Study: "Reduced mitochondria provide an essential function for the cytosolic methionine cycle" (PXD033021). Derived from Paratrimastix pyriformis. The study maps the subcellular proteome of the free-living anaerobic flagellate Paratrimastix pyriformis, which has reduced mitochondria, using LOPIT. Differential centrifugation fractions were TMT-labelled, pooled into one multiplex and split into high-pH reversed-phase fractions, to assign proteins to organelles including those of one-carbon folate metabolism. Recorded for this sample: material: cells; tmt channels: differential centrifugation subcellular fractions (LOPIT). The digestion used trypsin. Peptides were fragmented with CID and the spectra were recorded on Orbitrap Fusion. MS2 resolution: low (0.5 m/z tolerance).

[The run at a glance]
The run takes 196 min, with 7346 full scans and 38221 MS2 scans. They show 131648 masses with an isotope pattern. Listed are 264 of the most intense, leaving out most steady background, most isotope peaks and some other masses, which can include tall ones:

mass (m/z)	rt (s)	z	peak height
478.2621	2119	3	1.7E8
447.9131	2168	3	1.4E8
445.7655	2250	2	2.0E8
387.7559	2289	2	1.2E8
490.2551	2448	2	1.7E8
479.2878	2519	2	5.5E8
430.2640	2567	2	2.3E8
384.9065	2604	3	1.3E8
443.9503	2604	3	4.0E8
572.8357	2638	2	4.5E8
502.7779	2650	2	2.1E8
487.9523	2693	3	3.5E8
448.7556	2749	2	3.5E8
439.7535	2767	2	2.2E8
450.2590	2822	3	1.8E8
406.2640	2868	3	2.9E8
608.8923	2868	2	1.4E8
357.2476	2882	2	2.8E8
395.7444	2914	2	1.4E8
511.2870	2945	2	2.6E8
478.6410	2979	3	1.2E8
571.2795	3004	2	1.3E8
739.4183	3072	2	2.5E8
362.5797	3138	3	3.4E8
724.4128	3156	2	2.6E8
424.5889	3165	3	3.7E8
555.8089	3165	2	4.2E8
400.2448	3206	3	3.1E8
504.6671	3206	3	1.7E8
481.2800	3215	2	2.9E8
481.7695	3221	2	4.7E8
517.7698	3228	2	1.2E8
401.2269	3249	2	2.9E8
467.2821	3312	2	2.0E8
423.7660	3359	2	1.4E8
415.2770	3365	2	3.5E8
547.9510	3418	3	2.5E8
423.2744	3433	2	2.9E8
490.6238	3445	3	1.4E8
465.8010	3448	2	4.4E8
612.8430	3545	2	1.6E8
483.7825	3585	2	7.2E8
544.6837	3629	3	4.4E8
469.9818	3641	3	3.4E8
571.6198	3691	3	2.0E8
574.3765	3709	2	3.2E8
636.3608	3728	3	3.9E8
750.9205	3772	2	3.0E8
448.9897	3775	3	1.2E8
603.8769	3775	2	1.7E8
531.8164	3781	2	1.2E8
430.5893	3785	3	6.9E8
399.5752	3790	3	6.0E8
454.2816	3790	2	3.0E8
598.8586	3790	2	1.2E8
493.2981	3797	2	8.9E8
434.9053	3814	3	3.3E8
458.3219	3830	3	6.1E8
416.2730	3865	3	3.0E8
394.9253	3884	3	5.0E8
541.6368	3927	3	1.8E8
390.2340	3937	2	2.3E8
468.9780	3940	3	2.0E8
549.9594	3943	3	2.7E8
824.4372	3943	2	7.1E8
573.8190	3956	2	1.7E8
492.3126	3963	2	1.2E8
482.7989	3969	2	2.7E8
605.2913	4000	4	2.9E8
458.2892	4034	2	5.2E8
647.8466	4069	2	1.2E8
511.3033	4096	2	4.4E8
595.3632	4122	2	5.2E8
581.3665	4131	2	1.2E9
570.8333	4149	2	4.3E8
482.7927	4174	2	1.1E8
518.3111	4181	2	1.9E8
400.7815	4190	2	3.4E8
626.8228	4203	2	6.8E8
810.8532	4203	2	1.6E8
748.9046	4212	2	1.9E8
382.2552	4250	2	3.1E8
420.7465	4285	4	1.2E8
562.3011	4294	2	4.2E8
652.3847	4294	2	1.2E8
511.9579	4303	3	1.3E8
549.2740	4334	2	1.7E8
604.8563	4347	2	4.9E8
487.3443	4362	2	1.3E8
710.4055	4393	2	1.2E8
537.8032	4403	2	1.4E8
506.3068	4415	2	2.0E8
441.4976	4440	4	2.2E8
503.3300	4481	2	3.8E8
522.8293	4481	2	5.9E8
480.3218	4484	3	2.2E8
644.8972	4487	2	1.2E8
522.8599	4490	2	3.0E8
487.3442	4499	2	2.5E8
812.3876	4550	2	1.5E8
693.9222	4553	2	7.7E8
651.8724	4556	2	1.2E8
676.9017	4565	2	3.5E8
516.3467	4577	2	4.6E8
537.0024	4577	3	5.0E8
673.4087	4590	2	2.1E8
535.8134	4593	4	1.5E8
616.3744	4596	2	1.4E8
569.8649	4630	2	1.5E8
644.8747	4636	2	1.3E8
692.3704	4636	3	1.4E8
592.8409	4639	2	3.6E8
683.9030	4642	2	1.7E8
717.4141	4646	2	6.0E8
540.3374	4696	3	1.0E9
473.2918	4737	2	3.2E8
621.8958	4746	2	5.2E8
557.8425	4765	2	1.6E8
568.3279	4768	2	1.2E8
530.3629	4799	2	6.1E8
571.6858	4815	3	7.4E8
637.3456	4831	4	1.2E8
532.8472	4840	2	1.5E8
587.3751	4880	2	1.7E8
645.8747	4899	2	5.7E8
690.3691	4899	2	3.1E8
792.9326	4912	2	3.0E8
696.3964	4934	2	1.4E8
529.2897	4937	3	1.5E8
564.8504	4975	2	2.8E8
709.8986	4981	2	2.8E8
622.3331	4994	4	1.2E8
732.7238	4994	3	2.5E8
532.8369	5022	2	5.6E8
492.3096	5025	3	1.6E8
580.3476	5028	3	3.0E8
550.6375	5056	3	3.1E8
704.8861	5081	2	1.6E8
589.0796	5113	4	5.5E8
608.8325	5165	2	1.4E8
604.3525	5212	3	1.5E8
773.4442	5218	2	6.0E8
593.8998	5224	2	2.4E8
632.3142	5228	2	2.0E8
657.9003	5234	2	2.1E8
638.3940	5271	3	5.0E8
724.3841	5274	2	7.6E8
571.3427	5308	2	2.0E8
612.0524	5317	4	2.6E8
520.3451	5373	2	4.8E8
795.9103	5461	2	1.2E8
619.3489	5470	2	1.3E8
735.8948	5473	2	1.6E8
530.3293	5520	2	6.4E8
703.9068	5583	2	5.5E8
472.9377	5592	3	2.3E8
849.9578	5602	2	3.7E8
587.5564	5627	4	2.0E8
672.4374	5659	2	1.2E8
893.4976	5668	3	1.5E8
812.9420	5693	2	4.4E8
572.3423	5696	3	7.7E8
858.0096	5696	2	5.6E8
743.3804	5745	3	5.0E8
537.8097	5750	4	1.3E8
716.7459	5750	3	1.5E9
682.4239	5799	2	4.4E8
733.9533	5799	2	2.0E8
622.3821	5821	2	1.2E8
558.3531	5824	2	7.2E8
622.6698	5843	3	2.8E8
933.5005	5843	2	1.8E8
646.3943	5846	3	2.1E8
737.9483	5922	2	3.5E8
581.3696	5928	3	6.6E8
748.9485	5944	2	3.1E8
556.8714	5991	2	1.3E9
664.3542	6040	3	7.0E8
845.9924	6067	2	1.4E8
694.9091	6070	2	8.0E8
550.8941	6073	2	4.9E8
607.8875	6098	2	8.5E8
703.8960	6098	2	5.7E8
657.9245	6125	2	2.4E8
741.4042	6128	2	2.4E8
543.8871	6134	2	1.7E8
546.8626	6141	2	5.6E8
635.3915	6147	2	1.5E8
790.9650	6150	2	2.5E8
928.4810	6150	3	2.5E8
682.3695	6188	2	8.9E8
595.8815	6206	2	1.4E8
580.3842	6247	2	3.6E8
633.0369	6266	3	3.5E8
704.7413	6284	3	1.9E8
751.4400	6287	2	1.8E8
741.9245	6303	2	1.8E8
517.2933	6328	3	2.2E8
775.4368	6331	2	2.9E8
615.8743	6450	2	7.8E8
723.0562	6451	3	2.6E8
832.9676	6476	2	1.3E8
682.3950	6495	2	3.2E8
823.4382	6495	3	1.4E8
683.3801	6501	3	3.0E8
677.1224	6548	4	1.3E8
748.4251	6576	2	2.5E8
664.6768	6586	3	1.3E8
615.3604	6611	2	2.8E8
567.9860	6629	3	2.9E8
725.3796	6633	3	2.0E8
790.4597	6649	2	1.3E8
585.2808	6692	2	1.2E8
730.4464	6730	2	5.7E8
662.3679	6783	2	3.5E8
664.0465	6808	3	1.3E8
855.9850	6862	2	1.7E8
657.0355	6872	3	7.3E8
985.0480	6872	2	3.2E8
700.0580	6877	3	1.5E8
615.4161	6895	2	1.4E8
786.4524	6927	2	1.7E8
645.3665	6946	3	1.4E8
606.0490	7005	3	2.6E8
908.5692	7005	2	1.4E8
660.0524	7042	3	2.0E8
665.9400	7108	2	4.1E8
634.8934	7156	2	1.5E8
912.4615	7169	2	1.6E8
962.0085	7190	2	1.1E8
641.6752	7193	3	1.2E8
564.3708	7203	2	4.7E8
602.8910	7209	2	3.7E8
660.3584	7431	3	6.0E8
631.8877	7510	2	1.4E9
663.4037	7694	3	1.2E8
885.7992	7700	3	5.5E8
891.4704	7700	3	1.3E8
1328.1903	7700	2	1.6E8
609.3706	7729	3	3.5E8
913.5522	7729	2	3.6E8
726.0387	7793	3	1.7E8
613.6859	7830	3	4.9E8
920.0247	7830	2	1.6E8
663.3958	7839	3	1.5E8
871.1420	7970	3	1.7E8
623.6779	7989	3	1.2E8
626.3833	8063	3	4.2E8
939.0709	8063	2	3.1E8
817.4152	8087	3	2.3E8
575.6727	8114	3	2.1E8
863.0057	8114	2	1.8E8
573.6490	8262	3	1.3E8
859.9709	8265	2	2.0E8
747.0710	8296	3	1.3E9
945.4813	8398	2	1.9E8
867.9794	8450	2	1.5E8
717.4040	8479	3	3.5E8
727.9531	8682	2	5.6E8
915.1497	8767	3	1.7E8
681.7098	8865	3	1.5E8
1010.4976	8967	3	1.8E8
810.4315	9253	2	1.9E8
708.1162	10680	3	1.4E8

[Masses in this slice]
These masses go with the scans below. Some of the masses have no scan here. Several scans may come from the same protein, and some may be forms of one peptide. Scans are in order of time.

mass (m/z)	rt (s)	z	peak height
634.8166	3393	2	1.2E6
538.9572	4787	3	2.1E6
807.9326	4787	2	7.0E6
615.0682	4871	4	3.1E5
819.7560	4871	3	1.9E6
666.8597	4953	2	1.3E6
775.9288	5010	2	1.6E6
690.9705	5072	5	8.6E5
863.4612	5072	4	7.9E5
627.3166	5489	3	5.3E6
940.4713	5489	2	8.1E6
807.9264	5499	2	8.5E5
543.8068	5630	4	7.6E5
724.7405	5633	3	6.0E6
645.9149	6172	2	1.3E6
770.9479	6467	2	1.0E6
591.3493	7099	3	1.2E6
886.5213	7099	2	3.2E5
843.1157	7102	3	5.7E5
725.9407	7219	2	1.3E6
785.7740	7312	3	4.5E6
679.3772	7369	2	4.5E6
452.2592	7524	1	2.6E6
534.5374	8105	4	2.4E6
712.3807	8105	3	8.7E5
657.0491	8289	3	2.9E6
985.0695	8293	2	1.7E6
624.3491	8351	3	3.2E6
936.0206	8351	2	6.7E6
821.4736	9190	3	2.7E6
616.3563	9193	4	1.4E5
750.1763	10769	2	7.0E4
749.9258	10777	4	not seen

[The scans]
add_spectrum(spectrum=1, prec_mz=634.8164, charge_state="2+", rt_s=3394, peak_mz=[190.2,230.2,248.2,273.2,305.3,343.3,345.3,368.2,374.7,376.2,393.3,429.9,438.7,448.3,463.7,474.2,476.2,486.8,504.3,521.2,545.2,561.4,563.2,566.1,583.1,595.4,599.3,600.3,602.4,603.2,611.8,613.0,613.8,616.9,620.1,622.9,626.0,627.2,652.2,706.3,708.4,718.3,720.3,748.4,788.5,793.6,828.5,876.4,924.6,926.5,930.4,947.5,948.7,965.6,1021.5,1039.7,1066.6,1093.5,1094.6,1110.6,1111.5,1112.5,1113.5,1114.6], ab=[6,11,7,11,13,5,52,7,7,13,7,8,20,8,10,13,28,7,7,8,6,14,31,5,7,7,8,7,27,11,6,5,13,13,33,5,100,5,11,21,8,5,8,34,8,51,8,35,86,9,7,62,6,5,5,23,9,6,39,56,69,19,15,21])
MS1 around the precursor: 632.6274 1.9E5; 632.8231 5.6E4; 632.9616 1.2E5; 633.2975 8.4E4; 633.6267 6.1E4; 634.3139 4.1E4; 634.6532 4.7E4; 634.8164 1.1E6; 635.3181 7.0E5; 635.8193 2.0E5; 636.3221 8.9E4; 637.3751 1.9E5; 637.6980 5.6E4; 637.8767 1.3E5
Peptide: [TMT6plex]-DMSGQQAFR
Confidence in the match: 0.99
From: Tubulin binding cofactor C (PAPYR_293, A0ABQ8UVC7)
Identified fragments:
* 393.3 = y3
* 521.2 = y4
* 706.3 = y6
* 793.6 = y7
* 924.6 = y8
* 345.3 = b1
* 476.2 = b2
* 563.2 = b3
* 620.1 = b4
* 748.4 = b5
* 876.4 = b6
* 947.5 = b7
* 1094.6 = b8
* 305.3 = y2-NH3
* 376.2 = y3-NH3
* 504.3 = y4-NH3
* 545.2 = b3-H2O
* 602.4 = b4-H2O
* 930.4 = b7-NH3
* 448.3 = a2
* 720.3 = a5
* 1066.6 = a8
* 626.0 = precursor-H2O++

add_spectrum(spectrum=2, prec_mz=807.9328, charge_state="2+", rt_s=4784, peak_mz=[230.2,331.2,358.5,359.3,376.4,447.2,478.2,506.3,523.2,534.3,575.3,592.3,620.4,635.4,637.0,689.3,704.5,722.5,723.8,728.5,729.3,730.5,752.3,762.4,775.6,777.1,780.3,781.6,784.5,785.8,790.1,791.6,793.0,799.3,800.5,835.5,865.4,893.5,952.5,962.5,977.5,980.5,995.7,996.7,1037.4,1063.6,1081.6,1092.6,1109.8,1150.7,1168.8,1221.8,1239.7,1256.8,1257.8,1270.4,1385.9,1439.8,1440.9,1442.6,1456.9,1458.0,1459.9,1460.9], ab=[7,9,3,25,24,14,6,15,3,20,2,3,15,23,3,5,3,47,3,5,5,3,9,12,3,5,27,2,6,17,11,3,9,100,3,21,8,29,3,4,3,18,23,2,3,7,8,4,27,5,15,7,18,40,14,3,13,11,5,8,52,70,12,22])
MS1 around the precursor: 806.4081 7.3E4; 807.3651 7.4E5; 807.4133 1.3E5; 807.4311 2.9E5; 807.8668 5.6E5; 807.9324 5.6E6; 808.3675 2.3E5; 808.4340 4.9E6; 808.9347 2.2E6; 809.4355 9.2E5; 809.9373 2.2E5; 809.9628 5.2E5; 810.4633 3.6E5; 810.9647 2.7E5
Peptide: [TMT6plex]-EFNC[Carbamidomethyl]LSTSAK[TMT6plex]
Confidence in the match: 0.99
From: Tubulin binding cofactor C (PAPYR_293, A0ABQ8UVC7)
Identified fragments:
* 376.4 = y1
* 447.2 = y2
* 534.3 = y3
* 635.4 = y4
* 722.5 = y5
* 835.5 = y6
* 995.7 = y7
* 1109.8 = y8
* 1256.8 = y9
* 359.3 = b1
* 506.3 = b2
* 620.4 = b3
* 780.3 = b4
* 893.5 = b5
* 980.5 = b6
* 1081.6 = b7
* 1168.8 = b8
* 1239.7 = b9
* 704.5 = y5-H2O
* 977.5 = y7-H2O
* 1092.6 = y8-NH3
* 762.4 = b4-H2O
* 962.5 = b6-H2O
* 1063.6 = b7-H2O
* 1150.7 = b8-H2O
* 1221.8 = b9-H2O
* 331.2 = a1
* 478.2 = a2
* 592.3 = a3
* 752.3 = a4
* 952.5 = a6
* 799.3 = precursor-H2O++
* 996.7 = y7 13C
* 1257.8 = y9 13C

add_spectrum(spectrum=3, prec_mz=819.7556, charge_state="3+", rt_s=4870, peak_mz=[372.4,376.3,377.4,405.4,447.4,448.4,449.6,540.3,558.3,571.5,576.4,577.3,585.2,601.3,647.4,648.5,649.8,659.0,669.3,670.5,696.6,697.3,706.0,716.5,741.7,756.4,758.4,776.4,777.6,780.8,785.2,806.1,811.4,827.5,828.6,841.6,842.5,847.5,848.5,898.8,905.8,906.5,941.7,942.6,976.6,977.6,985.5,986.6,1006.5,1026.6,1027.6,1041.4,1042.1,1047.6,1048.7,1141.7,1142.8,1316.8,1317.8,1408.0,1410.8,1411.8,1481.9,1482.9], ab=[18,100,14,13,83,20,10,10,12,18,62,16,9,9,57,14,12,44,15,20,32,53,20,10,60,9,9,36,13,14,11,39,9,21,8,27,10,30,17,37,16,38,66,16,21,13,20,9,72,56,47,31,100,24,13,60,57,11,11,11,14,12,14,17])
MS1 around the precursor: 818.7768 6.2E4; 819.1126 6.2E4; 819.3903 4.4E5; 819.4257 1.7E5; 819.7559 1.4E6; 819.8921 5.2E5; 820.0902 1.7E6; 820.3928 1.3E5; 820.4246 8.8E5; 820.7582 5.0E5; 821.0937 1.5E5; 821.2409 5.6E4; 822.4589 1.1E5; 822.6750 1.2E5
Peptide: [TMT6plex]-AAPAESAAQDPTAAEAEAEAK[TMT6plex]
Confidence in the match: 0.99
From: WW domain-containing protein (PAPYR_5035, A0ABQ8UL73)
Identified fragments:
* 376.3 = y1
* 447.4 = y2
* 576.4 = y3
* 647.4 = y4
* 776.4 = y5
* 847.5 = y6
* 976.6 = y7
* 1047.6 = y8
* 1316.8 = y11
* 659.0 = y11++
* 716.5 = y12++
* 780.8 = y13++
* 372.4 = b2
* 540.3 = b4
* 669.3 = b5
* 756.4 = b6
* 827.5 = b7
* 1026.6 = b9
* 1141.7 = b10
* 571.5 = b10++
* 670.5 = b12++
* 1410.8 = b13
* 706.0 = b13++
* 1481.9 = b14
* 741.7 = b14++
* 806.1 = b15++
* 841.6 = b16++
* 941.7 = b18++
* 1041.4 = b20++
* 558.3 = y3-H2O
* 758.4 = y5-H2O
* 377.4 = y1 13C
* 448.4 = y2 13C
* 577.3 = y3 13C
* 648.5 = y4 13C
* 777.6 = y5 13C
* 828.6 = b7 13C
* 848.5 = y6 13C
* 977.6 = y7 13C
* 1048.7 = y8 13C
* 1317.8 = y11 13C
* 1411.8 = b13 13C

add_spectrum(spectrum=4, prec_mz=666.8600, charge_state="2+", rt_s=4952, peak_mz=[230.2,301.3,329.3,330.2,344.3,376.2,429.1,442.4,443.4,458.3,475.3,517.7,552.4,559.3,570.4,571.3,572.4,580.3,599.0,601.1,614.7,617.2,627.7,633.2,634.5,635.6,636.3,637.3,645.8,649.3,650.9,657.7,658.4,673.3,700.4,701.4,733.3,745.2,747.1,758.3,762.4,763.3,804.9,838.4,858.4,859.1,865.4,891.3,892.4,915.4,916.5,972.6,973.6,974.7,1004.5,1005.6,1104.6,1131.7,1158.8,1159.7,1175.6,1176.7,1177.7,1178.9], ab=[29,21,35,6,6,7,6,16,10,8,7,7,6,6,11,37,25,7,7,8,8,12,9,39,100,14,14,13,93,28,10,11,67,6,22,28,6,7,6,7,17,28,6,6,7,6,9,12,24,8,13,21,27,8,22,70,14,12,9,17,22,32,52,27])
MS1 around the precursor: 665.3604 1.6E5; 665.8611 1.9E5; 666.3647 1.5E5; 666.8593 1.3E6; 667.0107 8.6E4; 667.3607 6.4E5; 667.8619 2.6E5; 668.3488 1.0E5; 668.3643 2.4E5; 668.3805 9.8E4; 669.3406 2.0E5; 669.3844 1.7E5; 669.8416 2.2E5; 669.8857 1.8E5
Peptide: [TMT6plex]-VLEEGTGGWR
Confidence in the match: 0.99
From: Uncharacterized protein (PAPYR_7004, A0ABQ8UE11)
Identified fragments:
* 475.3 = y4
* 633.2 = y6
* 762.4 = y7
* 891.3 = y8
* 1004.5 = y9
* 329.3 = b1
* 442.4 = b2
* 571.3 = b3
* 700.4 = b4
* 858.4 = b6
* 915.4 = b7
* 972.6 = b8
* 1158.8 = b9
* 344.3 = y2-NH3
* 458.3 = y4-NH3
* 559.3 = y5-NH3
* 301.3 = a1
* 657.7 = precursor-H2O++

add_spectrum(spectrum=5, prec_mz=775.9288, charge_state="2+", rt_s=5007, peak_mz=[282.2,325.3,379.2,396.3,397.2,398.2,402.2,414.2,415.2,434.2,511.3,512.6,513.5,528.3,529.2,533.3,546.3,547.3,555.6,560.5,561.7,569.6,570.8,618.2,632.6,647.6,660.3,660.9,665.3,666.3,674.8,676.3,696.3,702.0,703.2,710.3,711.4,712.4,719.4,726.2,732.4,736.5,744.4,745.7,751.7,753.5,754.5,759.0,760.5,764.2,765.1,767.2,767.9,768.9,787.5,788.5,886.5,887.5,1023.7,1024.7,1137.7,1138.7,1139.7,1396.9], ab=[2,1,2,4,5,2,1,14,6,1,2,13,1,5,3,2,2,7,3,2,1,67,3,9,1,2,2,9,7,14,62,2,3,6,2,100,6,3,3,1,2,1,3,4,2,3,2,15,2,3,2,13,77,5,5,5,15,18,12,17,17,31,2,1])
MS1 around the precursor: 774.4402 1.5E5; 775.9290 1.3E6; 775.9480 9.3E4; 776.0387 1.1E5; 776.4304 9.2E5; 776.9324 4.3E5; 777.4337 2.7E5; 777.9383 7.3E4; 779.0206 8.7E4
Peptide: [TMT6plex]-ATGTNIVHNPLAN
Confidence in the match: 0.99
From: Atrazine chlorohydrolase (PAPYR_8867, A0ABQ8U9P2)
Identified fragments:
* 414.2 = y4
* 528.3 = y5
* 665.3 = y6
* 787.5 = b6
* 886.5 = b7
* 1023.7 = b8
* 512.6 = b8++
* 1137.7 = b9
* 569.6 = b9++
* 618.2 = b10++
* 710.3 = b12++
* 396.3 = y4-H2O
* 397.2 = y4-NH3
* 674.8 = b11++ or b5
* 767.2 = precursor-H2O++
* 767.9 = precursor-NH3++

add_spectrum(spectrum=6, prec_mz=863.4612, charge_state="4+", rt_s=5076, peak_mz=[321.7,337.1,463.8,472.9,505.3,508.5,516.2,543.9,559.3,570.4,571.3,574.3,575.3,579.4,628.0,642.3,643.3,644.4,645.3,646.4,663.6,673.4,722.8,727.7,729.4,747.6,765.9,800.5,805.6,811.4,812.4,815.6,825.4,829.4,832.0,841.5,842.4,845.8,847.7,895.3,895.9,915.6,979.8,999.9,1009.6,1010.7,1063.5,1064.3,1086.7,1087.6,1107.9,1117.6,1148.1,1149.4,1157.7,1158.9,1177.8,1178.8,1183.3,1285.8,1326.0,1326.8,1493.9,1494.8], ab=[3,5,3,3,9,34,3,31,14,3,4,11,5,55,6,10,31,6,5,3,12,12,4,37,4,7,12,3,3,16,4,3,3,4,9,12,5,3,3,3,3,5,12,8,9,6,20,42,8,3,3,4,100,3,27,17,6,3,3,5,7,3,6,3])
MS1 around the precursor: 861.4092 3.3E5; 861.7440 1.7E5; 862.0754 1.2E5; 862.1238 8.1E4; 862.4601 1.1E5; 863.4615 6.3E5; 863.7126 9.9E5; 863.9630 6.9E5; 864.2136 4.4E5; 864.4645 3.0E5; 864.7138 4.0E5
Peptide: [TMT6plex]-AAQAASSQAAAPAPAPAPAPAPAPAPSQC[Carbamidomethyl]APTK[TMT6plex]
Confidence in the match: 0.90
From: WW domain-containing protein (PAPYR_5035, A0ABQ8UL73)
Identified fragments:
* 574.3 = y3
* 805.6 = y5
* 1117.6 = y8
* 559.3 = y8++
* 1285.8 = y10
* 643.3 = y10++
* 727.7 = y12++
* 979.8 = y18++
* 1063.5 = y20++
* 1148.1 = y22++
* 1183.3 = y23++
* 571.3 = b4
* 642.3 = b5
* 729.4 = b6
* 508.5 = b9++
* 1086.7 = b10
* 543.9 = b10++
* 1157.7 = b11
* 579.4 = b11++
* 1326.0 = b13
* 663.6 = b13++
* 1493.9 = b15
* 999.9 = b21++
* 575.3 = y3 13C
* 1087.6 = b10 13C
* 1158.9 = b11 13C
* 1326.8 = b13 13C
* 1494.8 = b15 13C

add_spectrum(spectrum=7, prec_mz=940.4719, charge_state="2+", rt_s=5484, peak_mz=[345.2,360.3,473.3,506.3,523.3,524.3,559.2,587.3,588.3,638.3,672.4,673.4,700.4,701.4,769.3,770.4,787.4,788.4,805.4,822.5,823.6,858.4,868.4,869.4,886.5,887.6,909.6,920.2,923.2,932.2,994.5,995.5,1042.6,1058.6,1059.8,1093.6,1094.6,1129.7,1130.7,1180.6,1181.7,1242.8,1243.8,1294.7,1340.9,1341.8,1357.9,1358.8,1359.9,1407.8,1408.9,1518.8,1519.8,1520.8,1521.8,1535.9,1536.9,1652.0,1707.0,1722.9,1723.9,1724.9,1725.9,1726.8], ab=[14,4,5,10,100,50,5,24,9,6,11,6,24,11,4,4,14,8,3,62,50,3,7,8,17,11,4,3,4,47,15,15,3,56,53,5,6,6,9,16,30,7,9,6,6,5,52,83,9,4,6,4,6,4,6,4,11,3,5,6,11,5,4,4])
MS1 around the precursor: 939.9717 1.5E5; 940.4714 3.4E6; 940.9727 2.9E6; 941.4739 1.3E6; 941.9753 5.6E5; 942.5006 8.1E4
Peptide: [TMT6plex]-DQNISVGDAIDYGQR
Confidence in the match: 0.99
From: Parkin coregulated protein (PAPYR_5638, A0ABQ8UMG7)
Identified fragments:
* 360.3 = y3
* 523.3 = y4
* 638.3 = y5
* 822.5 = y7
* 994.5 = y9
* 1093.6 = y10
* 1180.6 = y11
* 1407.8 = y13
* 1535.9 = y14
* 345.2 = b1
* 473.3 = b2
* 587.3 = b3
* 700.4 = b4
* 787.4 = b5
* 886.5 = b6
* 1058.6 = b8
* 1129.7 = b9
* 1242.8 = b10
* 1357.9 = b11
* 506.3 = y4-NH3
* 805.4 = y7-NH3
* 1518.8 = y14-NH3
* 769.3 = b5-H2O
* 868.4 = b6-H2O
* 869.4 = b6-NH3
* 1340.9 = b11-NH3
* 559.2 = a3
* 672.4 = a4
* 858.4 = a6
* 588.3 = b3 13C
* 701.4 = b4 13C
* 788.4 = b5 13C
* 887.6 = b6 13C
* 1341.8 = b11-NH3 13C

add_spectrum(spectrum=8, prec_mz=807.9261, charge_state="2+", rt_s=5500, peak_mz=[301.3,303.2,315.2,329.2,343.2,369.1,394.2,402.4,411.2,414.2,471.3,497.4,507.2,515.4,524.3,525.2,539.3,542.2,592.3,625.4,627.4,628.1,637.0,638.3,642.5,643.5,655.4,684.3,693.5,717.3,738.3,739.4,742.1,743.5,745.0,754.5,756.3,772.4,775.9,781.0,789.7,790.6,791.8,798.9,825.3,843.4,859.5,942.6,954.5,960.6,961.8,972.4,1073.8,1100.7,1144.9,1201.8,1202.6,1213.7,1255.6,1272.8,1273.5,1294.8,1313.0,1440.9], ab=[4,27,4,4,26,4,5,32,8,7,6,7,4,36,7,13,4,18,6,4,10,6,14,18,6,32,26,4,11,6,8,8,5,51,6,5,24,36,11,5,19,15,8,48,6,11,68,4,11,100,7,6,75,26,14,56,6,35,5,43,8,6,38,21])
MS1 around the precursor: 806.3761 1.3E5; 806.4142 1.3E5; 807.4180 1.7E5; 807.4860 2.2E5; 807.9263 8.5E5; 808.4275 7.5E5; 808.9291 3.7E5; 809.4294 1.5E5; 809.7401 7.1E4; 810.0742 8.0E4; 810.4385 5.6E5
Peptide: NDIAGALTSEQLVQR
Confidence in the match: 0.99
From: Tubulin binding cofactor C (PAPYR_293, A0ABQ8UVC7)
Identified fragments:
* 303.2 = y2
* 402.4 = y3
* 515.4 = y4
* 643.5 = y5
* 772.4 = y6
* 859.5 = y7
* 960.6 = y8
* 1073.8 = y9
* 1144.9 = y10
* 1201.8 = y11
* 1272.8 = y12
* 637.0 = y12++
* 693.5 = y13++
* 343.2 = b3
* 414.2 = b4
* 471.3 = b5
* 542.2 = b6
* 655.4 = b7
* 756.3 = b8
* 843.4 = b9
* 972.4 = b10
* 1100.7 = b11
* 1213.7 = b12
* 1313.0 = b13
* 1440.9 = b14
* 497.4 = y4-H2O
* 625.4 = y5-H2O
* 754.5 = y6-H2O
* 942.6 = y8-H2O
* 742.1 = y14-H2O++
* 524.3 = b6-H2O
* 525.2 = b6-NH3
* 638.3 = b7-NH3
* 739.4 = b8-NH3
* 954.5 = b10-H2O
* 1294.8 = b13-H2O
* 315.2 = a3
* 627.4 = a7
* 798.9 = precursor-H2O++
* 961.8 = y8 13C
* 1202.6 = y11 13C

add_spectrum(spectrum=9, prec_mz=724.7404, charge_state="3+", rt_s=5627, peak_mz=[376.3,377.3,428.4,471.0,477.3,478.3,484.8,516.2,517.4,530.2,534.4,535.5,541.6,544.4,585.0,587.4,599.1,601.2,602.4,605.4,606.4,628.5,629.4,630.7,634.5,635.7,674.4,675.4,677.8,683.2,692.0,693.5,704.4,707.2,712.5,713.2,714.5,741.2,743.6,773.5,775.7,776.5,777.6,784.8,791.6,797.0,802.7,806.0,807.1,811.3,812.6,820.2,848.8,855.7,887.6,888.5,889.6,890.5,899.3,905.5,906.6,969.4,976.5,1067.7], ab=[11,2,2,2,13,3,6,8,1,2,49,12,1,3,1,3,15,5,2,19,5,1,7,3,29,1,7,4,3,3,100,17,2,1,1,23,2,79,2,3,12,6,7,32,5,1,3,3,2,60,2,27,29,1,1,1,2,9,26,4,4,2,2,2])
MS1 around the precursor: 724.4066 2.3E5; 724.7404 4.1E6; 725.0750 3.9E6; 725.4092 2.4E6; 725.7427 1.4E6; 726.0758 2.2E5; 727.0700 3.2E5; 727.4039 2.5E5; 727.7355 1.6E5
Peptide: [TMT6plex]-YHVPEIVEANVSAGTK[TMT6plex]
Confidence in the match: 0.99
From: Atrazine chlorohydrolase (PAPYR_8867, A0ABQ8U9P2)
Identified fragments:
* 376.3 = y1
* 477.3 = y2
* 534.4 = y3
* 605.4 = y4
* 791.6 = y6
* 905.5 = y7
* 976.5 = y8
* 530.2 = b2
* 629.4 = b3
* 484.8 = b6++
* 599.1 = b8++
* 634.5 = b9++
* 741.2 = b11++
* 784.8 = b12++
* 820.2 = b13++
* 848.8 = b14++
* 899.3 = b15++
* 587.4 = y4-H2O
* 674.4 = y5-H2O
* 773.5 = y6-H2O
* 775.7 = b12-H2O++
* 377.3 = y1 13C
* 478.3 = y2 13C
* 535.5 = y3 13C
* 606.4 = y4 13C

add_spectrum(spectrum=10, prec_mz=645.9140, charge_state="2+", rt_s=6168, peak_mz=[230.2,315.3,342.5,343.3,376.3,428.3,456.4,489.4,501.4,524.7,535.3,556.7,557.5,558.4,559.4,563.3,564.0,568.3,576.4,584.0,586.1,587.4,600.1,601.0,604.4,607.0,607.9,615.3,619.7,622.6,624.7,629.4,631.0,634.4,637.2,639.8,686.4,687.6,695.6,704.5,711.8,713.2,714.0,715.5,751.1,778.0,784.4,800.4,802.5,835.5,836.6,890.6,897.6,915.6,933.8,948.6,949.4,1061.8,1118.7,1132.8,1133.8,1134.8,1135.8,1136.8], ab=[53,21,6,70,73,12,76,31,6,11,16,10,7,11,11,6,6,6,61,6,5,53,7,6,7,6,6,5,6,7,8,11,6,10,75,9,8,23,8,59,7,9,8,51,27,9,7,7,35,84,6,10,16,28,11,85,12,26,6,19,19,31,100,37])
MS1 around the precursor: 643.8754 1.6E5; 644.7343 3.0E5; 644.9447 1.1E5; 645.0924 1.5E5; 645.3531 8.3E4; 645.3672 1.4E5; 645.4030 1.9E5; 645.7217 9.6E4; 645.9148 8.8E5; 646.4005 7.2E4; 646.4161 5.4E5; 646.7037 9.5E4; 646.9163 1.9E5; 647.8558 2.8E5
Peptide: [TMT6plex]-LLMQSIK[TMT6plex]
Confidence in the match: 0.99
From: Uncharacterized protein (PAPYR_9966, A0ABQ8U9M3)
Identified fragments:
* 376.3 = y1
* 489.4 = y2
* 576.4 = y3
* 704.5 = y4
* 835.5 = y5
* 948.6 = y6
* 343.3 = b1
* 456.4 = b2
* 587.4 = b3
* 715.5 = b4
* 802.5 = b5
* 915.6 = b6
* 558.4 = y3-H2O
* 686.4 = y4-H2O
* 784.4 = b5-H2O
* 897.6 = b6-H2O
* 315.3 = a1
* 428.3 = a2
* 559.4 = a3 or y3-NH3
* 637.2 = precursor-H2O++
* 836.6 = y5 13C
* 949.4 = y6 13C

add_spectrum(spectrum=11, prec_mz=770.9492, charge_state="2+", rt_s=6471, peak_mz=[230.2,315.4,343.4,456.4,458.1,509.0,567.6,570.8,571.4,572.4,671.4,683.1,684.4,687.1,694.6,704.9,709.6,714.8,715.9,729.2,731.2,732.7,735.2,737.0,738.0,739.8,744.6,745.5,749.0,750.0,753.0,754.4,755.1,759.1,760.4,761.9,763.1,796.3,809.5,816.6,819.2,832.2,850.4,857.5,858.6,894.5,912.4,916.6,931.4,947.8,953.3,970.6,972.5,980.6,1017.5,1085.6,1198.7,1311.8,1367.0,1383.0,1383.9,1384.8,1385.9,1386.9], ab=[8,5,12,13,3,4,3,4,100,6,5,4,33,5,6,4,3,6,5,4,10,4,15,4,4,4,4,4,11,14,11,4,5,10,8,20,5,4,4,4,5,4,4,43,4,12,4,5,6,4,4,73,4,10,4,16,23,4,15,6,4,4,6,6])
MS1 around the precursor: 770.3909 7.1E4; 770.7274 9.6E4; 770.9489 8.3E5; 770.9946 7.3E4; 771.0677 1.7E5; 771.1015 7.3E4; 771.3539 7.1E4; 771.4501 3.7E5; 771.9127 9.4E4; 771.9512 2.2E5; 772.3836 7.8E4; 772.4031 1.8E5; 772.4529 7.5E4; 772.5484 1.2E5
Peptide: [TMT6plex]-ILDIPAQTAVDR
Confidence in the match: 0.99
From: Atrazine chlorohydrolase (PAPYR_8867, A0ABQ8U9P2)
Identified fragments:
* 857.5 = y8
* 970.6 = y9
* 1085.6 = y10
* 1198.7 = y11
* 343.4 = b1
* 456.4 = b2
* 571.4 = b3
* 684.4 = b4
* 980.6 = b7
* 1367.0 = b11
* 671.4 = y6-H2O
* 315.4 = a1
* 761.9 = precursor-H2O++
* 572.4 = b3 13C
* 858.6 = y8 13C

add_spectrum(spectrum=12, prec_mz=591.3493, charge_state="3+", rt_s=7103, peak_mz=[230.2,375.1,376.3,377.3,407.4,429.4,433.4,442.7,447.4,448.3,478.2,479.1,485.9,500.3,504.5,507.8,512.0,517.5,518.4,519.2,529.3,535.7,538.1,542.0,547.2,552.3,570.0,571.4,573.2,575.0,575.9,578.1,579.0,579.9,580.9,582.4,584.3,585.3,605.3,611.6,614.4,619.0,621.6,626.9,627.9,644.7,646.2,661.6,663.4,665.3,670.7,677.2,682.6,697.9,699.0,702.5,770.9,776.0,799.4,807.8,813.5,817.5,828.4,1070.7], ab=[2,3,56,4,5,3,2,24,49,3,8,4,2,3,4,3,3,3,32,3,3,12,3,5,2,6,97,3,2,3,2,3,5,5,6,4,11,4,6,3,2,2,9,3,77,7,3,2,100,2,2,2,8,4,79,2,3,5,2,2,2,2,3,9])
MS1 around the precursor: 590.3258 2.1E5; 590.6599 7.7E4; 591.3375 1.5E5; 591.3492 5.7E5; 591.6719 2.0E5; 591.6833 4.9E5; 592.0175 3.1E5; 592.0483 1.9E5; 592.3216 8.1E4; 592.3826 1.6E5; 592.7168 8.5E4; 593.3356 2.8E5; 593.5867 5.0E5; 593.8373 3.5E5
Peptide: [TMT6plex]-QVQDLAADLAAAK[TMT6plex]
Confidence in the match: 0.99
From: Uncharacterized protein (PAPYR_7004, A0ABQ8UE11)
Identified fragments:
* 376.3 = y1
* 447.4 = y2
* 518.4 = y3
* 702.5 = y5
* 817.5 = y6
* 813.5 = b5
* 442.7 = b6++
* 1070.7 = b8
* 535.7 = b8++
* 627.9 = b10++
* 663.4 = b11++
* 699.0 = b12++
* 571.4 = y4-H2O
* 682.6 = b4-H2O
* 377.3 = y1 13C
* 448.3 = y2 13C
* 519.2 = y3 13C

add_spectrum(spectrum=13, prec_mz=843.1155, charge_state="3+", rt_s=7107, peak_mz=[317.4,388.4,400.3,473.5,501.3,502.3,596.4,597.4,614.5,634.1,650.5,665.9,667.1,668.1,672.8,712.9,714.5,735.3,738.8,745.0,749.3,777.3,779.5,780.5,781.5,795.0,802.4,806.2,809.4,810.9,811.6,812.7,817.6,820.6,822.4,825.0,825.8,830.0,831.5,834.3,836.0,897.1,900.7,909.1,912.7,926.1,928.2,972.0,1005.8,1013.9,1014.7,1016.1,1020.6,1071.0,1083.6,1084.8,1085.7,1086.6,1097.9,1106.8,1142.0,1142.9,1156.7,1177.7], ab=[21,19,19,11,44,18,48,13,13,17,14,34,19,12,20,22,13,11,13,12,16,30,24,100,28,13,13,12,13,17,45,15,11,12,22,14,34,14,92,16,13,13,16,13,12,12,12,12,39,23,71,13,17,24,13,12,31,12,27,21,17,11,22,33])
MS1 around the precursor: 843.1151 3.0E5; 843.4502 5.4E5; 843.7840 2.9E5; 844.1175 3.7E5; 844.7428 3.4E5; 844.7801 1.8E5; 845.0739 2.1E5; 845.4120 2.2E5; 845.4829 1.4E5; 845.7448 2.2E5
Peptide: [TMT6plex]-GIPVAISTDGSGSADNQNILAAAR
Confidence in the match: 0.99
From: Atrazine chlorohydrolase (PAPYR_8867, A0ABQ8U9P2)
Identified fragments:
* 317.4 = y3
* 388.4 = y4
* 501.3 = y5
* 614.5 = y6
* 1085.7 = y10
* 1156.7 = y11
* 1016.1 = y21++
* 400.3 = b2
* 596.4 = b4
* 1083.6 = b9
* 779.5 = b15++
* 900.7 = b17++
* 1071.0 = b20++
* 1142.0 = b22++
* 634.1 = b12-H2O++
* 780.5 = y16++ or b6
* 502.3 = y5 13C
* 597.4 = b4 13C
* 1086.6 = y10 13C

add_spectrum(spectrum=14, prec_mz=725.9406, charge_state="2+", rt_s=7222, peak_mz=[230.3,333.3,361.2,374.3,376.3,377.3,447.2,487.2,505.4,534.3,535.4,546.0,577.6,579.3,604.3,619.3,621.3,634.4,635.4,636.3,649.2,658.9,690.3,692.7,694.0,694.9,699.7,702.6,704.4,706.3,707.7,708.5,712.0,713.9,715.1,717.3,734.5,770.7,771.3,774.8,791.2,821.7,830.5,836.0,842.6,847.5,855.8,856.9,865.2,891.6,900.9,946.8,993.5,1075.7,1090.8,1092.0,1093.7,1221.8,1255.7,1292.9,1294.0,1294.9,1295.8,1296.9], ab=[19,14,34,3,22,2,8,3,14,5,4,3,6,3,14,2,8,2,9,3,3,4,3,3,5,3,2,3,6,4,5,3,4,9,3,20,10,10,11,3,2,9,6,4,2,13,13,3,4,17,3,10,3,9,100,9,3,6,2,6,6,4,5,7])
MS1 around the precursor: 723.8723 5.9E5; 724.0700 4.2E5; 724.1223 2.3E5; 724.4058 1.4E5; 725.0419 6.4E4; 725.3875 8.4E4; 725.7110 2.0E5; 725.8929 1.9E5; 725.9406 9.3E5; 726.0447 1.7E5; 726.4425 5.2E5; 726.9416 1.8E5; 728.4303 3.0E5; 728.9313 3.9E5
Peptide: [TMT6plex]-MPYLLVEK[TMT6plex]
Confidence in the match: 0.99
From: Uncharacterized protein (PAPYR_4467, A0ABQ8UMB7)
Identified fragments:
* 376.3 = y1
* 505.4 = y2
* 604.3 = y3
* 1090.8 = y7
* 546.0 = y7++
* 361.2 = b1
* 621.3 = b3
* 734.5 = b4
* 847.5 = b5
* 946.8 = b6
* 1075.7 = b7
* 333.3 = a1
* 377.3 = y1 13C

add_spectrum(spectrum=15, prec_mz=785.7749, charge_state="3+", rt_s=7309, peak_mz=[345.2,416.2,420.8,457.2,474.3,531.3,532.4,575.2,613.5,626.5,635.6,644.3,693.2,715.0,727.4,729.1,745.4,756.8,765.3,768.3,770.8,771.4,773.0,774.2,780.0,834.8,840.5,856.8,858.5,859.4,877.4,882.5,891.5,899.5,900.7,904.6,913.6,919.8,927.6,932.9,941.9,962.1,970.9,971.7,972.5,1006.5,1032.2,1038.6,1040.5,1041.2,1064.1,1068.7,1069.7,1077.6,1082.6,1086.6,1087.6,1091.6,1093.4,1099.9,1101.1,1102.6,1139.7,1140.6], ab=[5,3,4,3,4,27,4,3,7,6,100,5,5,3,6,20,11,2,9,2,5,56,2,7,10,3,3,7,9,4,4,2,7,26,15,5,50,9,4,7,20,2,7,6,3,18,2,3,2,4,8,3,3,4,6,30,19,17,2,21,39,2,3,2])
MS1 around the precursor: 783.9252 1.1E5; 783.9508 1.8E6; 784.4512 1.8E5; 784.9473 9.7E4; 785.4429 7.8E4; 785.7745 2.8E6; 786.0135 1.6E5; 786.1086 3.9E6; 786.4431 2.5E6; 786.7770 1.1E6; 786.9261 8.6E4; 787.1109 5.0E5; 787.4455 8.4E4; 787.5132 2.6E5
Peptide: [TMT6plex]-DADLTIIDLTRPNLTPTTR
Confidence in the match: 0.99
From: Atrazine chlorohydrolase (PAPYR_8867, A0ABQ8U9P2)
Identified fragments:
* 474.3 = y4
* 899.5 = y8
* 635.6 = y11++
* 1006.5 = y18++
* 345.2 = b1
* 416.2 = b2
* 531.3 = b3
* 644.3 = b4
* 745.4 = b5
* 858.5 = b6
* 1086.6 = b8
* 729.1 = b11++
* 941.9 = b15++
* 1091.6 = b18++
* 1139.7 = y10-NH3
* 727.4 = b5-H2O
* 840.5 = b6-H2O
* 1068.7 = b8-H2O
* 780.0 = precursor-H2O+++
* 532.4 = b3 13C
* 859.4 = b6 13C
* 900.7 = y8 13C
* 1087.6 = b8 13C
* 1140.6 = y10-NH3 13C

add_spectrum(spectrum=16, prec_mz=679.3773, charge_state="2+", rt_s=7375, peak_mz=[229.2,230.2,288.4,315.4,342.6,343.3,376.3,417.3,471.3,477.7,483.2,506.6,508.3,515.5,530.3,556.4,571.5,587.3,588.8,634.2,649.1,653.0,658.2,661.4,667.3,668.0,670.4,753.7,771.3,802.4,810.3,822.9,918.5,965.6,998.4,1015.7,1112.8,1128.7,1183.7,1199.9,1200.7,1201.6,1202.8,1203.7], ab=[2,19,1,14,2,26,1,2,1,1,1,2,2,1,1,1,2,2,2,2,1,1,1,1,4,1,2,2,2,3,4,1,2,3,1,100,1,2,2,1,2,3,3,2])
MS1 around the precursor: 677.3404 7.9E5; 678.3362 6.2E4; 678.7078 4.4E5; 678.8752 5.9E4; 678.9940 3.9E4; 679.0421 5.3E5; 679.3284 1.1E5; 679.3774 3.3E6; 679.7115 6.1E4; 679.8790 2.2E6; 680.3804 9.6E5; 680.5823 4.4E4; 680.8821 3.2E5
Peptide: [TMT6plex]-IPFSQYFAR
Confidence in the match: 0.99
From: Mitogen-activated protein kinase (PAPYR_4431, A0ABQ8UNS7)
Identified fragments:
* 918.5 = y7
* 1015.7 = y8
* 343.3 = b1
* 802.4 = b5
* 965.6 = b6
* 1183.7 = b8
* 667.3 = y5-NH3
* 315.4 = a1
* 670.4 = precursor-H2O++

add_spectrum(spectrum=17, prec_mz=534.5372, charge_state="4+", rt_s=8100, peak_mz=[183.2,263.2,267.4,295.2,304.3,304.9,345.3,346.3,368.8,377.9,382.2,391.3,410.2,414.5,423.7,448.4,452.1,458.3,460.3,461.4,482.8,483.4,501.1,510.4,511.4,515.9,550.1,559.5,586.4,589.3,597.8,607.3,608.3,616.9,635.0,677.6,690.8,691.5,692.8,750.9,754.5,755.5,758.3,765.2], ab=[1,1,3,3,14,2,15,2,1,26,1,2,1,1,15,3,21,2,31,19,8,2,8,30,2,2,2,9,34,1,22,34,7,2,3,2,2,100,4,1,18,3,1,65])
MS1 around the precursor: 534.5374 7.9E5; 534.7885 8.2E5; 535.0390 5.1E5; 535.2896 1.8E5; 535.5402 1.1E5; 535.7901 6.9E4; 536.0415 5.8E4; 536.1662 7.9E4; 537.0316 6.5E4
Peptide: [TMT6plex]-LDYHHYLPIFFDGLR
Confidence in the match: 0.99
From: Parkin coregulated protein (PAPYR_5638, A0ABQ8UMG7)
Identified fragments:
* 345.3 = y3
* 460.3 = y4
* 607.3 = y5
* 304.3 = y5++
* 754.5 = y6
* 377.9 = y6++
* 482.8 = y8++
* 448.4 = b5++
* 586.4 = b7++
* 635.0 = b8++
* 423.7 = b8+++
* 691.5 = b9++
* 765.2 = b10++
* 510.4 = b10+++
* 559.5 = b11+++
* 597.8 = b12+++
* 608.3 = y5 13C
* 755.5 = y6 13C

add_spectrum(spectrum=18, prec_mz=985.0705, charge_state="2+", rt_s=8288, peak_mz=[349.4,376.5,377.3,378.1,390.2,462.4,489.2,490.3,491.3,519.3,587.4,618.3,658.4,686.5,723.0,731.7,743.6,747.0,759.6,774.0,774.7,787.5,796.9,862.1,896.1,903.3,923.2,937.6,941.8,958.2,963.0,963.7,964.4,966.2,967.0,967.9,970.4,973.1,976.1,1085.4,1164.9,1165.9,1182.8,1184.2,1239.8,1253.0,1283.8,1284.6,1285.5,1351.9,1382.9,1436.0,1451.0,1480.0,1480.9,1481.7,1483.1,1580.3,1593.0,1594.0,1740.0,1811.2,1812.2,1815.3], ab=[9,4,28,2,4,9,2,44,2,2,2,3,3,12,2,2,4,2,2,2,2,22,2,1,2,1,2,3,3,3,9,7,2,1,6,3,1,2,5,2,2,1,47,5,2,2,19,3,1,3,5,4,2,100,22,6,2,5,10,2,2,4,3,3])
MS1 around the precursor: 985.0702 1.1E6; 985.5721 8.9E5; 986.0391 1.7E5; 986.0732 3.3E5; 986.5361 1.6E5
Peptide: [TMT6plex]-FLPVTPTPLGVVESQR
Confidence in the match: 0.99
From: Uncharacterized protein (PAPYR_958, A0ABQ8UT86)
Identified fragments:
* 390.2 = y3
* 519.3 = y4
* 618.3 = y5
* 774.7 = y7
* 1182.8 = y11
* 1283.8 = y12
* 1382.9 = y13
* 1480.0 = y14
* 1593.0 = y15
* 377.3 = b1
* 490.3 = b2
* 686.5 = b4
* 787.5 = b5
* 1351.9 = b11
* 1451.0 = b12
* 1580.3 = b13
* 349.4 = a1
* 462.4 = a2
* 658.4 = a4
* 759.6 = a5
* 976.1 = precursor-H2O++
* 378.1 = b1 13C
* 491.3 = b2 13C
* 1480.9 = y14 13C
* 1594.0 = y15 13C

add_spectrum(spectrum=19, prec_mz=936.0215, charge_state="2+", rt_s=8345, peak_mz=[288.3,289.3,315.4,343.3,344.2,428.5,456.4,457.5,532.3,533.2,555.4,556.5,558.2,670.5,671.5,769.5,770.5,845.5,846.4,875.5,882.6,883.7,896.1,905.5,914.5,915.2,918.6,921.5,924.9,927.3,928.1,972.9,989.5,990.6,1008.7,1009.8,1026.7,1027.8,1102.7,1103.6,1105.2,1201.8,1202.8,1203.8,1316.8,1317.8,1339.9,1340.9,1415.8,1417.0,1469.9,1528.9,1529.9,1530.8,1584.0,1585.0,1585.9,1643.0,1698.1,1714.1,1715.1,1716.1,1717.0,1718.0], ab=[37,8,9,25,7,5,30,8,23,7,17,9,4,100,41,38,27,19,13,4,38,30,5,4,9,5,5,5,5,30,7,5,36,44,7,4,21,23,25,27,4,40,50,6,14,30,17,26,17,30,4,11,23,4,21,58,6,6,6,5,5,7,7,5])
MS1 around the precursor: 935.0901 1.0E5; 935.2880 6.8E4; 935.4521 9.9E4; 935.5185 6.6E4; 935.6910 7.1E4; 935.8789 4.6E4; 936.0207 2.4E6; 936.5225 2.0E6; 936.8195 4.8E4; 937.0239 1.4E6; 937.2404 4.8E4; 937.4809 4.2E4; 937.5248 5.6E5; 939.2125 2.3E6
Peptide: [TMT6plex]-LIVDVLGSPTDEDLR
Confidence in the match: 0.99
From: Mitogen-activated protein kinase (PAPYR_4431, A0ABQ8UNS7)
Identified fragments:
* 288.3 = y2
* 532.3 = y4
* 845.5 = y7
* 989.5 = y9
* 1102.7 = y10
* 1201.8 = y11
* 1316.8 = y12
* 1415.8 = y13
* 1528.9 = y14
* 343.3 = b1
* 456.4 = b2
* 555.4 = b3
* 670.5 = b4
* 769.5 = b5
* 882.6 = b6
* 1026.7 = b8
* 1339.9 = b11
* 1584.0 = b13
* 914.5 = y8-H2O
* 921.5 = b7-H2O
* 1008.7 = b8-H2O
* 315.4 = a1
* 428.5 = a2
* 927.3 = precursor-H2O++
* 457.5 = b2 13C
* 533.2 = y4 13C
* 671.5 = b4 13C
* 846.4 = y7 13C
* 1009.8 = b8-H2O 13C

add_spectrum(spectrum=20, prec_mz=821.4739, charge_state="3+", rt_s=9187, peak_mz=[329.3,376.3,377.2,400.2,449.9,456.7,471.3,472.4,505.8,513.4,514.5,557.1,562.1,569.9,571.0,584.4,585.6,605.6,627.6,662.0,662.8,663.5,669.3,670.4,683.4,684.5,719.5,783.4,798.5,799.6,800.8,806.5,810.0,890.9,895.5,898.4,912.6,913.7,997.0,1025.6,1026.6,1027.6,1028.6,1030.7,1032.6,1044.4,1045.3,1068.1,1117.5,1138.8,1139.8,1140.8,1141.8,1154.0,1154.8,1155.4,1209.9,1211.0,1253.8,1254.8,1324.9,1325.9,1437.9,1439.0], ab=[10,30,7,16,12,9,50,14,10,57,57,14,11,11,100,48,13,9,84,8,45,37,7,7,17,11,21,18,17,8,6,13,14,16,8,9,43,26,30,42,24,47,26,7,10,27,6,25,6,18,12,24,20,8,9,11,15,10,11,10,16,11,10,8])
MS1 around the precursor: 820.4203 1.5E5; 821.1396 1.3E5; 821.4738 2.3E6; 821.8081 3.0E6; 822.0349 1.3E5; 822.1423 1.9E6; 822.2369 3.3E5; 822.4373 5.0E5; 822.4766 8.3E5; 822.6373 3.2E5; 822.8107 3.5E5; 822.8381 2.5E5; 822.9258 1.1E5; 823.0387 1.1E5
Peptide: [TMT6plex]-VAAPTNDEILAILNDVAHK[TMT6plex]
Confidence in the match: 0.99
From: Replication factor C subunit 3 (PAPYR_2522, A0ABQ8URC9)
Identified fragments:
* 376.3 = y1
* 513.4 = y2
* 584.4 = y3
* 683.4 = y4
* 798.5 = y5
* 912.6 = y6
* 1025.6 = y7
* 1138.8 = y8
* 569.9 = y8++
* 1209.9 = y9
* 605.6 = y9++
* 662.0 = y10++
* 997.0 = y16++
* 1068.1 = y18++
* 329.3 = b1
* 471.3 = b3
* 669.3 = b5
* 898.4 = b7
* 1027.6 = b8
* 1140.8 = b9
* 571.0 = b9++
* 1253.8 = b10
* 627.6 = b10++
* 1324.9 = b11
* 662.8 = b11++
* 1437.9 = b12
* 719.5 = b12++
* 890.9 = b15++
* 1044.4 = b18++
* 895.5 = y6-NH3
* 562.1 = b9-H2O++
* 783.4 = b6 or y12++
* 377.2 = y1 13C
* 472.4 = b3 13C
* 585.6 = y3 13C
* 799.6 = y5 13C
* 913.7 = y6 13C
* 1026.6 = y7 13C
* 1028.6 = b8 13C
* 1139.8 = y8 13C
* 1141.8 = b9 13C
* 1211.0 = y9 13C
* 1254.8 = b10 13C
* 1325.9 = b11 13C
* 1439.0 = b12 13C

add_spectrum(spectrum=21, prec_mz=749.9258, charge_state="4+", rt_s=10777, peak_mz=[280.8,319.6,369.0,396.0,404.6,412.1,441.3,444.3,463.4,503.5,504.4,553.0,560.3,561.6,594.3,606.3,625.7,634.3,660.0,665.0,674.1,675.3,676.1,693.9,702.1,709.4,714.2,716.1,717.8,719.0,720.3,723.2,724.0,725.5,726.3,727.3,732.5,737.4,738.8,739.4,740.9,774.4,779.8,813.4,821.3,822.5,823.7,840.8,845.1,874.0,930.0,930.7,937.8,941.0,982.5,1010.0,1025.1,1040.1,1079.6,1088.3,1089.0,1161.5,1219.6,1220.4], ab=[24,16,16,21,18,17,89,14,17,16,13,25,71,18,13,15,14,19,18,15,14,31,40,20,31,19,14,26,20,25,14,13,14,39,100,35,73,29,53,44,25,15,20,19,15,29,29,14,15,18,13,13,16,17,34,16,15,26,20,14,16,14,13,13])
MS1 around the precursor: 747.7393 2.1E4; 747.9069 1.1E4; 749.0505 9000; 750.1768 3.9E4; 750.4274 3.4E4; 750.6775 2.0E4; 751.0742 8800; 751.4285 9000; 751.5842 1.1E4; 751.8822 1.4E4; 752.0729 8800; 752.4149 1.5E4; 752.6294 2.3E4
Peptide: [TMT6plex]-VDPPVSPLAINLLEQM[Oxidation]LVFDPSK[TMT6plex]
Confidence in the match: 0.90
From: Mitogen-activated protein kinase (PAPYR_4431, A0ABQ8UNS7)
Identified fragments:
* 463.4 = y2
* 560.3 = y3
* 280.8 = y3++
* 675.3 = y4
* 822.5 = y5
* 444.3 = b2
* 737.4 = b5
* 779.8 = b13++
* 1088.3 = b18++
* 1161.5 = b19++
* 982.5 = y15++ or b16++
* 1219.6 = b20++ or y20-H2O++

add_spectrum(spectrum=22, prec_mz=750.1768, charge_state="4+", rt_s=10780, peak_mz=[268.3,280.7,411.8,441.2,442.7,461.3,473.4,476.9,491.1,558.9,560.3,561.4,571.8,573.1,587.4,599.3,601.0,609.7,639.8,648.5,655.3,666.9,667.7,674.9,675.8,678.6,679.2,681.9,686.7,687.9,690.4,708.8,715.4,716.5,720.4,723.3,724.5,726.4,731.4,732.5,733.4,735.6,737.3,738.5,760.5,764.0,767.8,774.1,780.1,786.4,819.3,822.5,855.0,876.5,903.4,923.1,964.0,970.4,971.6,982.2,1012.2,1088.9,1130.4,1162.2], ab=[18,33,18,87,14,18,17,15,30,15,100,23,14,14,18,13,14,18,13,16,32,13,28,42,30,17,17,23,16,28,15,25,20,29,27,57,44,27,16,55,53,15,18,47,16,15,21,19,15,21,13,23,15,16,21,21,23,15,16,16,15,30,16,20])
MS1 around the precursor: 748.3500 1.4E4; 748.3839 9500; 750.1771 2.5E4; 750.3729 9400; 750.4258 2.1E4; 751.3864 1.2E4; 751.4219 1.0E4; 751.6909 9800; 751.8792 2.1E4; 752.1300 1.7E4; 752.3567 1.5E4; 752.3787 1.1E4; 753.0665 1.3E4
Peptide: [TMT6plex]-VDPPVSPLAINLLEQM[Oxidation]LVFDPSK[TMT6plex] via the M+1 peak
Confidence in the match: 0.85
From: Mitogen-activated protein kinase (PAPYR_4431, A0ABQ8UNS7)
Identified fragments:
* 560.3 = y3
* 280.7 = y3++
* 822.5 = y5
* 411.8 = y5++
* 737.3 = b5
* 666.9 = b11++
* 723.3 = b12++
* 780.1 = b13++
* 461.3 = y6++ or b7++
* 982.2 = y15++ or b16++
* 561.4 = y3 13C

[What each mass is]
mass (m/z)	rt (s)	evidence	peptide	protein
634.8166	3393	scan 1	[TMT6plex]-DMSGQQAFR	Tubulin binding cofactor C (A0ABQ8UVC7)
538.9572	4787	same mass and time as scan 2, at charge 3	[TMT6plex]-EFNC[Carbamidomethyl]LSTSAK[TMT6plex]	Tubulin binding cofactor C (A0ABQ8UVC7)
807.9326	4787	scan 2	[TMT6plex]-EFNC[Carbamidomethyl]LSTSAK[TMT6plex]	Tubulin binding cofactor C (A0ABQ8UVC7)
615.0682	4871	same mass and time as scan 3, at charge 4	[TMT6plex]-AAPAESAAQDPTAAEAEAEAK[TMT6plex]	WW domain-containing protein (A0ABQ8UL73)
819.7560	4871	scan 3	[TMT6plex]-AAPAESAAQDPTAAEAEAEAK[TMT6plex]	WW domain-containing protein (A0ABQ8UL73)
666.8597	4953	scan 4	[TMT6plex]-VLEEGTGGWR	Uncharacterized protein (A0ABQ8UE11)
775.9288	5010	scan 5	[TMT6plex]-ATGTNIVHNPLAN	Atrazine chlorohydrolase (A0ABQ8U9P2)
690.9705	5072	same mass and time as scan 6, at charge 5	[TMT6plex]-AAQAASSQAAAPAPAPAPAPAPAPAPSQC[Carbamidomethyl]APTK[TMT6plex]	WW domain-containing protein (A0ABQ8UL73)
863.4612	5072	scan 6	[TMT6plex]-AAQAASSQAAAPAPAPAPAPAPAPAPSQC[Carbamidomethyl]APTK[TMT6plex]	WW domain-containing protein (A0ABQ8UL73)
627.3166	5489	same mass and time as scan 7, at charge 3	[TMT6plex]-DQNISVGDAIDYGQR	Parkin coregulated protein (A0ABQ8UMG7)
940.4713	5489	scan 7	[TMT6plex]-DQNISVGDAIDYGQR	Parkin coregulated protein (A0ABQ8UMG7)
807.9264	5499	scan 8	NDIAGALTSEQLVQR	Tubulin binding cofactor C (A0ABQ8UVC7)
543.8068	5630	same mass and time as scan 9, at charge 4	[TMT6plex]-YHVPEIVEANVSAGTK[TMT6plex]	Atrazine chlorohydrolase (A0ABQ8U9P2)
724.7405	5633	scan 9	[TMT6plex]-YHVPEIVEANVSAGTK[TMT6plex]	Atrazine chlorohydrolase (A0ABQ8U9P2)
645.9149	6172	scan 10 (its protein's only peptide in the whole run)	[TMT6plex]-LLMQSIK[TMT6plex]	Uncharacterized protein (A0ABQ8U9M3) (rests on one peptide)
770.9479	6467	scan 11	[TMT6plex]-ILDIPAQTAVDR	Atrazine chlorohydrolase (A0ABQ8U9P2)
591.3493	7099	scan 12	[TMT6plex]-QVQDLAADLAAAK[TMT6plex]	Uncharacterized protein (A0ABQ8UE11)
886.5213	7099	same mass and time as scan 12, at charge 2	[TMT6plex]-QVQDLAADLAAAK[TMT6plex]	Uncharacterized protein (A0ABQ8UE11)
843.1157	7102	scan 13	[TMT6plex]-GIPVAISTDGSGSADNQNILAAAR	Atrazine chlorohydrolase (A0ABQ8U9P2)
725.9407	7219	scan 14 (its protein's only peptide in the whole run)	[TMT6plex]-MPYLLVEK[TMT6plex]	Uncharacterized protein (A0ABQ8UMB7) (rests on one peptide)
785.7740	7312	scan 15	[TMT6plex]-DADLTIIDLTRPNLTPTTR	Atrazine chlorohydrolase (A0ABQ8U9P2)
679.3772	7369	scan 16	[TMT6plex]-IPFSQYFAR	Mitogen-activated protein kinase (A0ABQ8UNS7)
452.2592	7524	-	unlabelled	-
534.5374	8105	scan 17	[TMT6plex]-LDYHHYLPIFFDGLR	Parkin coregulated protein (A0ABQ8UMG7)
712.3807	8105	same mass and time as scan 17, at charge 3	[TMT6plex]-LDYHHYLPIFFDGLR	Parkin coregulated protein (A0ABQ8UMG7)
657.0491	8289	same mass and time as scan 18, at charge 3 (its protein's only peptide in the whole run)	[TMT6plex]-FLPVTPTPLGVVESQR	Uncharacterized protein (A0ABQ8UT86) (rests on one peptide)
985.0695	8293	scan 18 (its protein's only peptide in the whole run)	[TMT6plex]-FLPVTPTPLGVVESQR	Uncharacterized protein (A0ABQ8UT86) (rests on one peptide)
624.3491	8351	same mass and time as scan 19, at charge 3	[TMT6plex]-LIVDVLGSPTDEDLR	Mitogen-activated protein kinase (A0ABQ8UNS7)
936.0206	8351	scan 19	[TMT6plex]-LIVDVLGSPTDEDLR	Mitogen-activated protein kinase (A0ABQ8UNS7)
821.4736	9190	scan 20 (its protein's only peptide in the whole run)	[TMT6plex]-VAAPTNDEILAILNDVAHK[TMT6plex]	Replication factor C subunit 3 (A0ABQ8URC9) (rests on one peptide)
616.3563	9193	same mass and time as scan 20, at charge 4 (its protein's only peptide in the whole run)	[TMT6plex]-VAAPTNDEILAILNDVAHK[TMT6plex]	Replication factor C subunit 3 (A0ABQ8URC9) (rests on one peptide)
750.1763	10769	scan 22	[TMT6plex]-VDPPVSPLAINLLEQM[Oxidation]LVFDPSK[TMT6plex] via the M+1 peak	Mitogen-activated protein kinase (A0ABQ8UNS7)
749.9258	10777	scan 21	[TMT6plex]-VDPPVSPLAINLLEQM[Oxidation]LVFDPSK[TMT6plex]	Mitogen-activated protein kinase (A0ABQ8UNS7)

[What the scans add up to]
- Scans 1, 2 and 8: 3 peptides of Tubulin binding cofactor C (PAPYR_293, A0ABQ8UVC7). These scans cover residues 373-381, 435-449 and 464-473 of its 1315 residues.
- Scans 3 and 6: 2 peptides of WW domain-containing protein (PAPYR_5035, A0ABQ8UL73). These scans cover residues 398-430 and 491-511 of its 591 residues.
- Scans 4 and 12: 2 peptides of Uncharacterized protein (PAPYR_7004, A0ABQ8UE11). These scans cover residues 208-217 and 288-300 of its 467 residues.
- Scans 5, 9, 11, 13 and 15: 5 peptides of Atrazine chlorohydrolase (PAPYR_8867, A0ABQ8U9P2). These scans cover residues 193-208, 224-235, 334-346, 363-386 and 431-449 of its 518 residues.
- Scans 7 and 17: 2 peptides of Parkin coregulated protein (PAPYR_5638, A0ABQ8UMG7). These scans cover residues 83-97 and 182-196 of its 237 residues.
- Scans 16, 19, 21 and 22: 3 peptides of Mitogen-activated protein kinase (PAPYR_4431, A0ABQ8UNS7). These scans cover residues 232-246 and 266-297 of its 495 residues.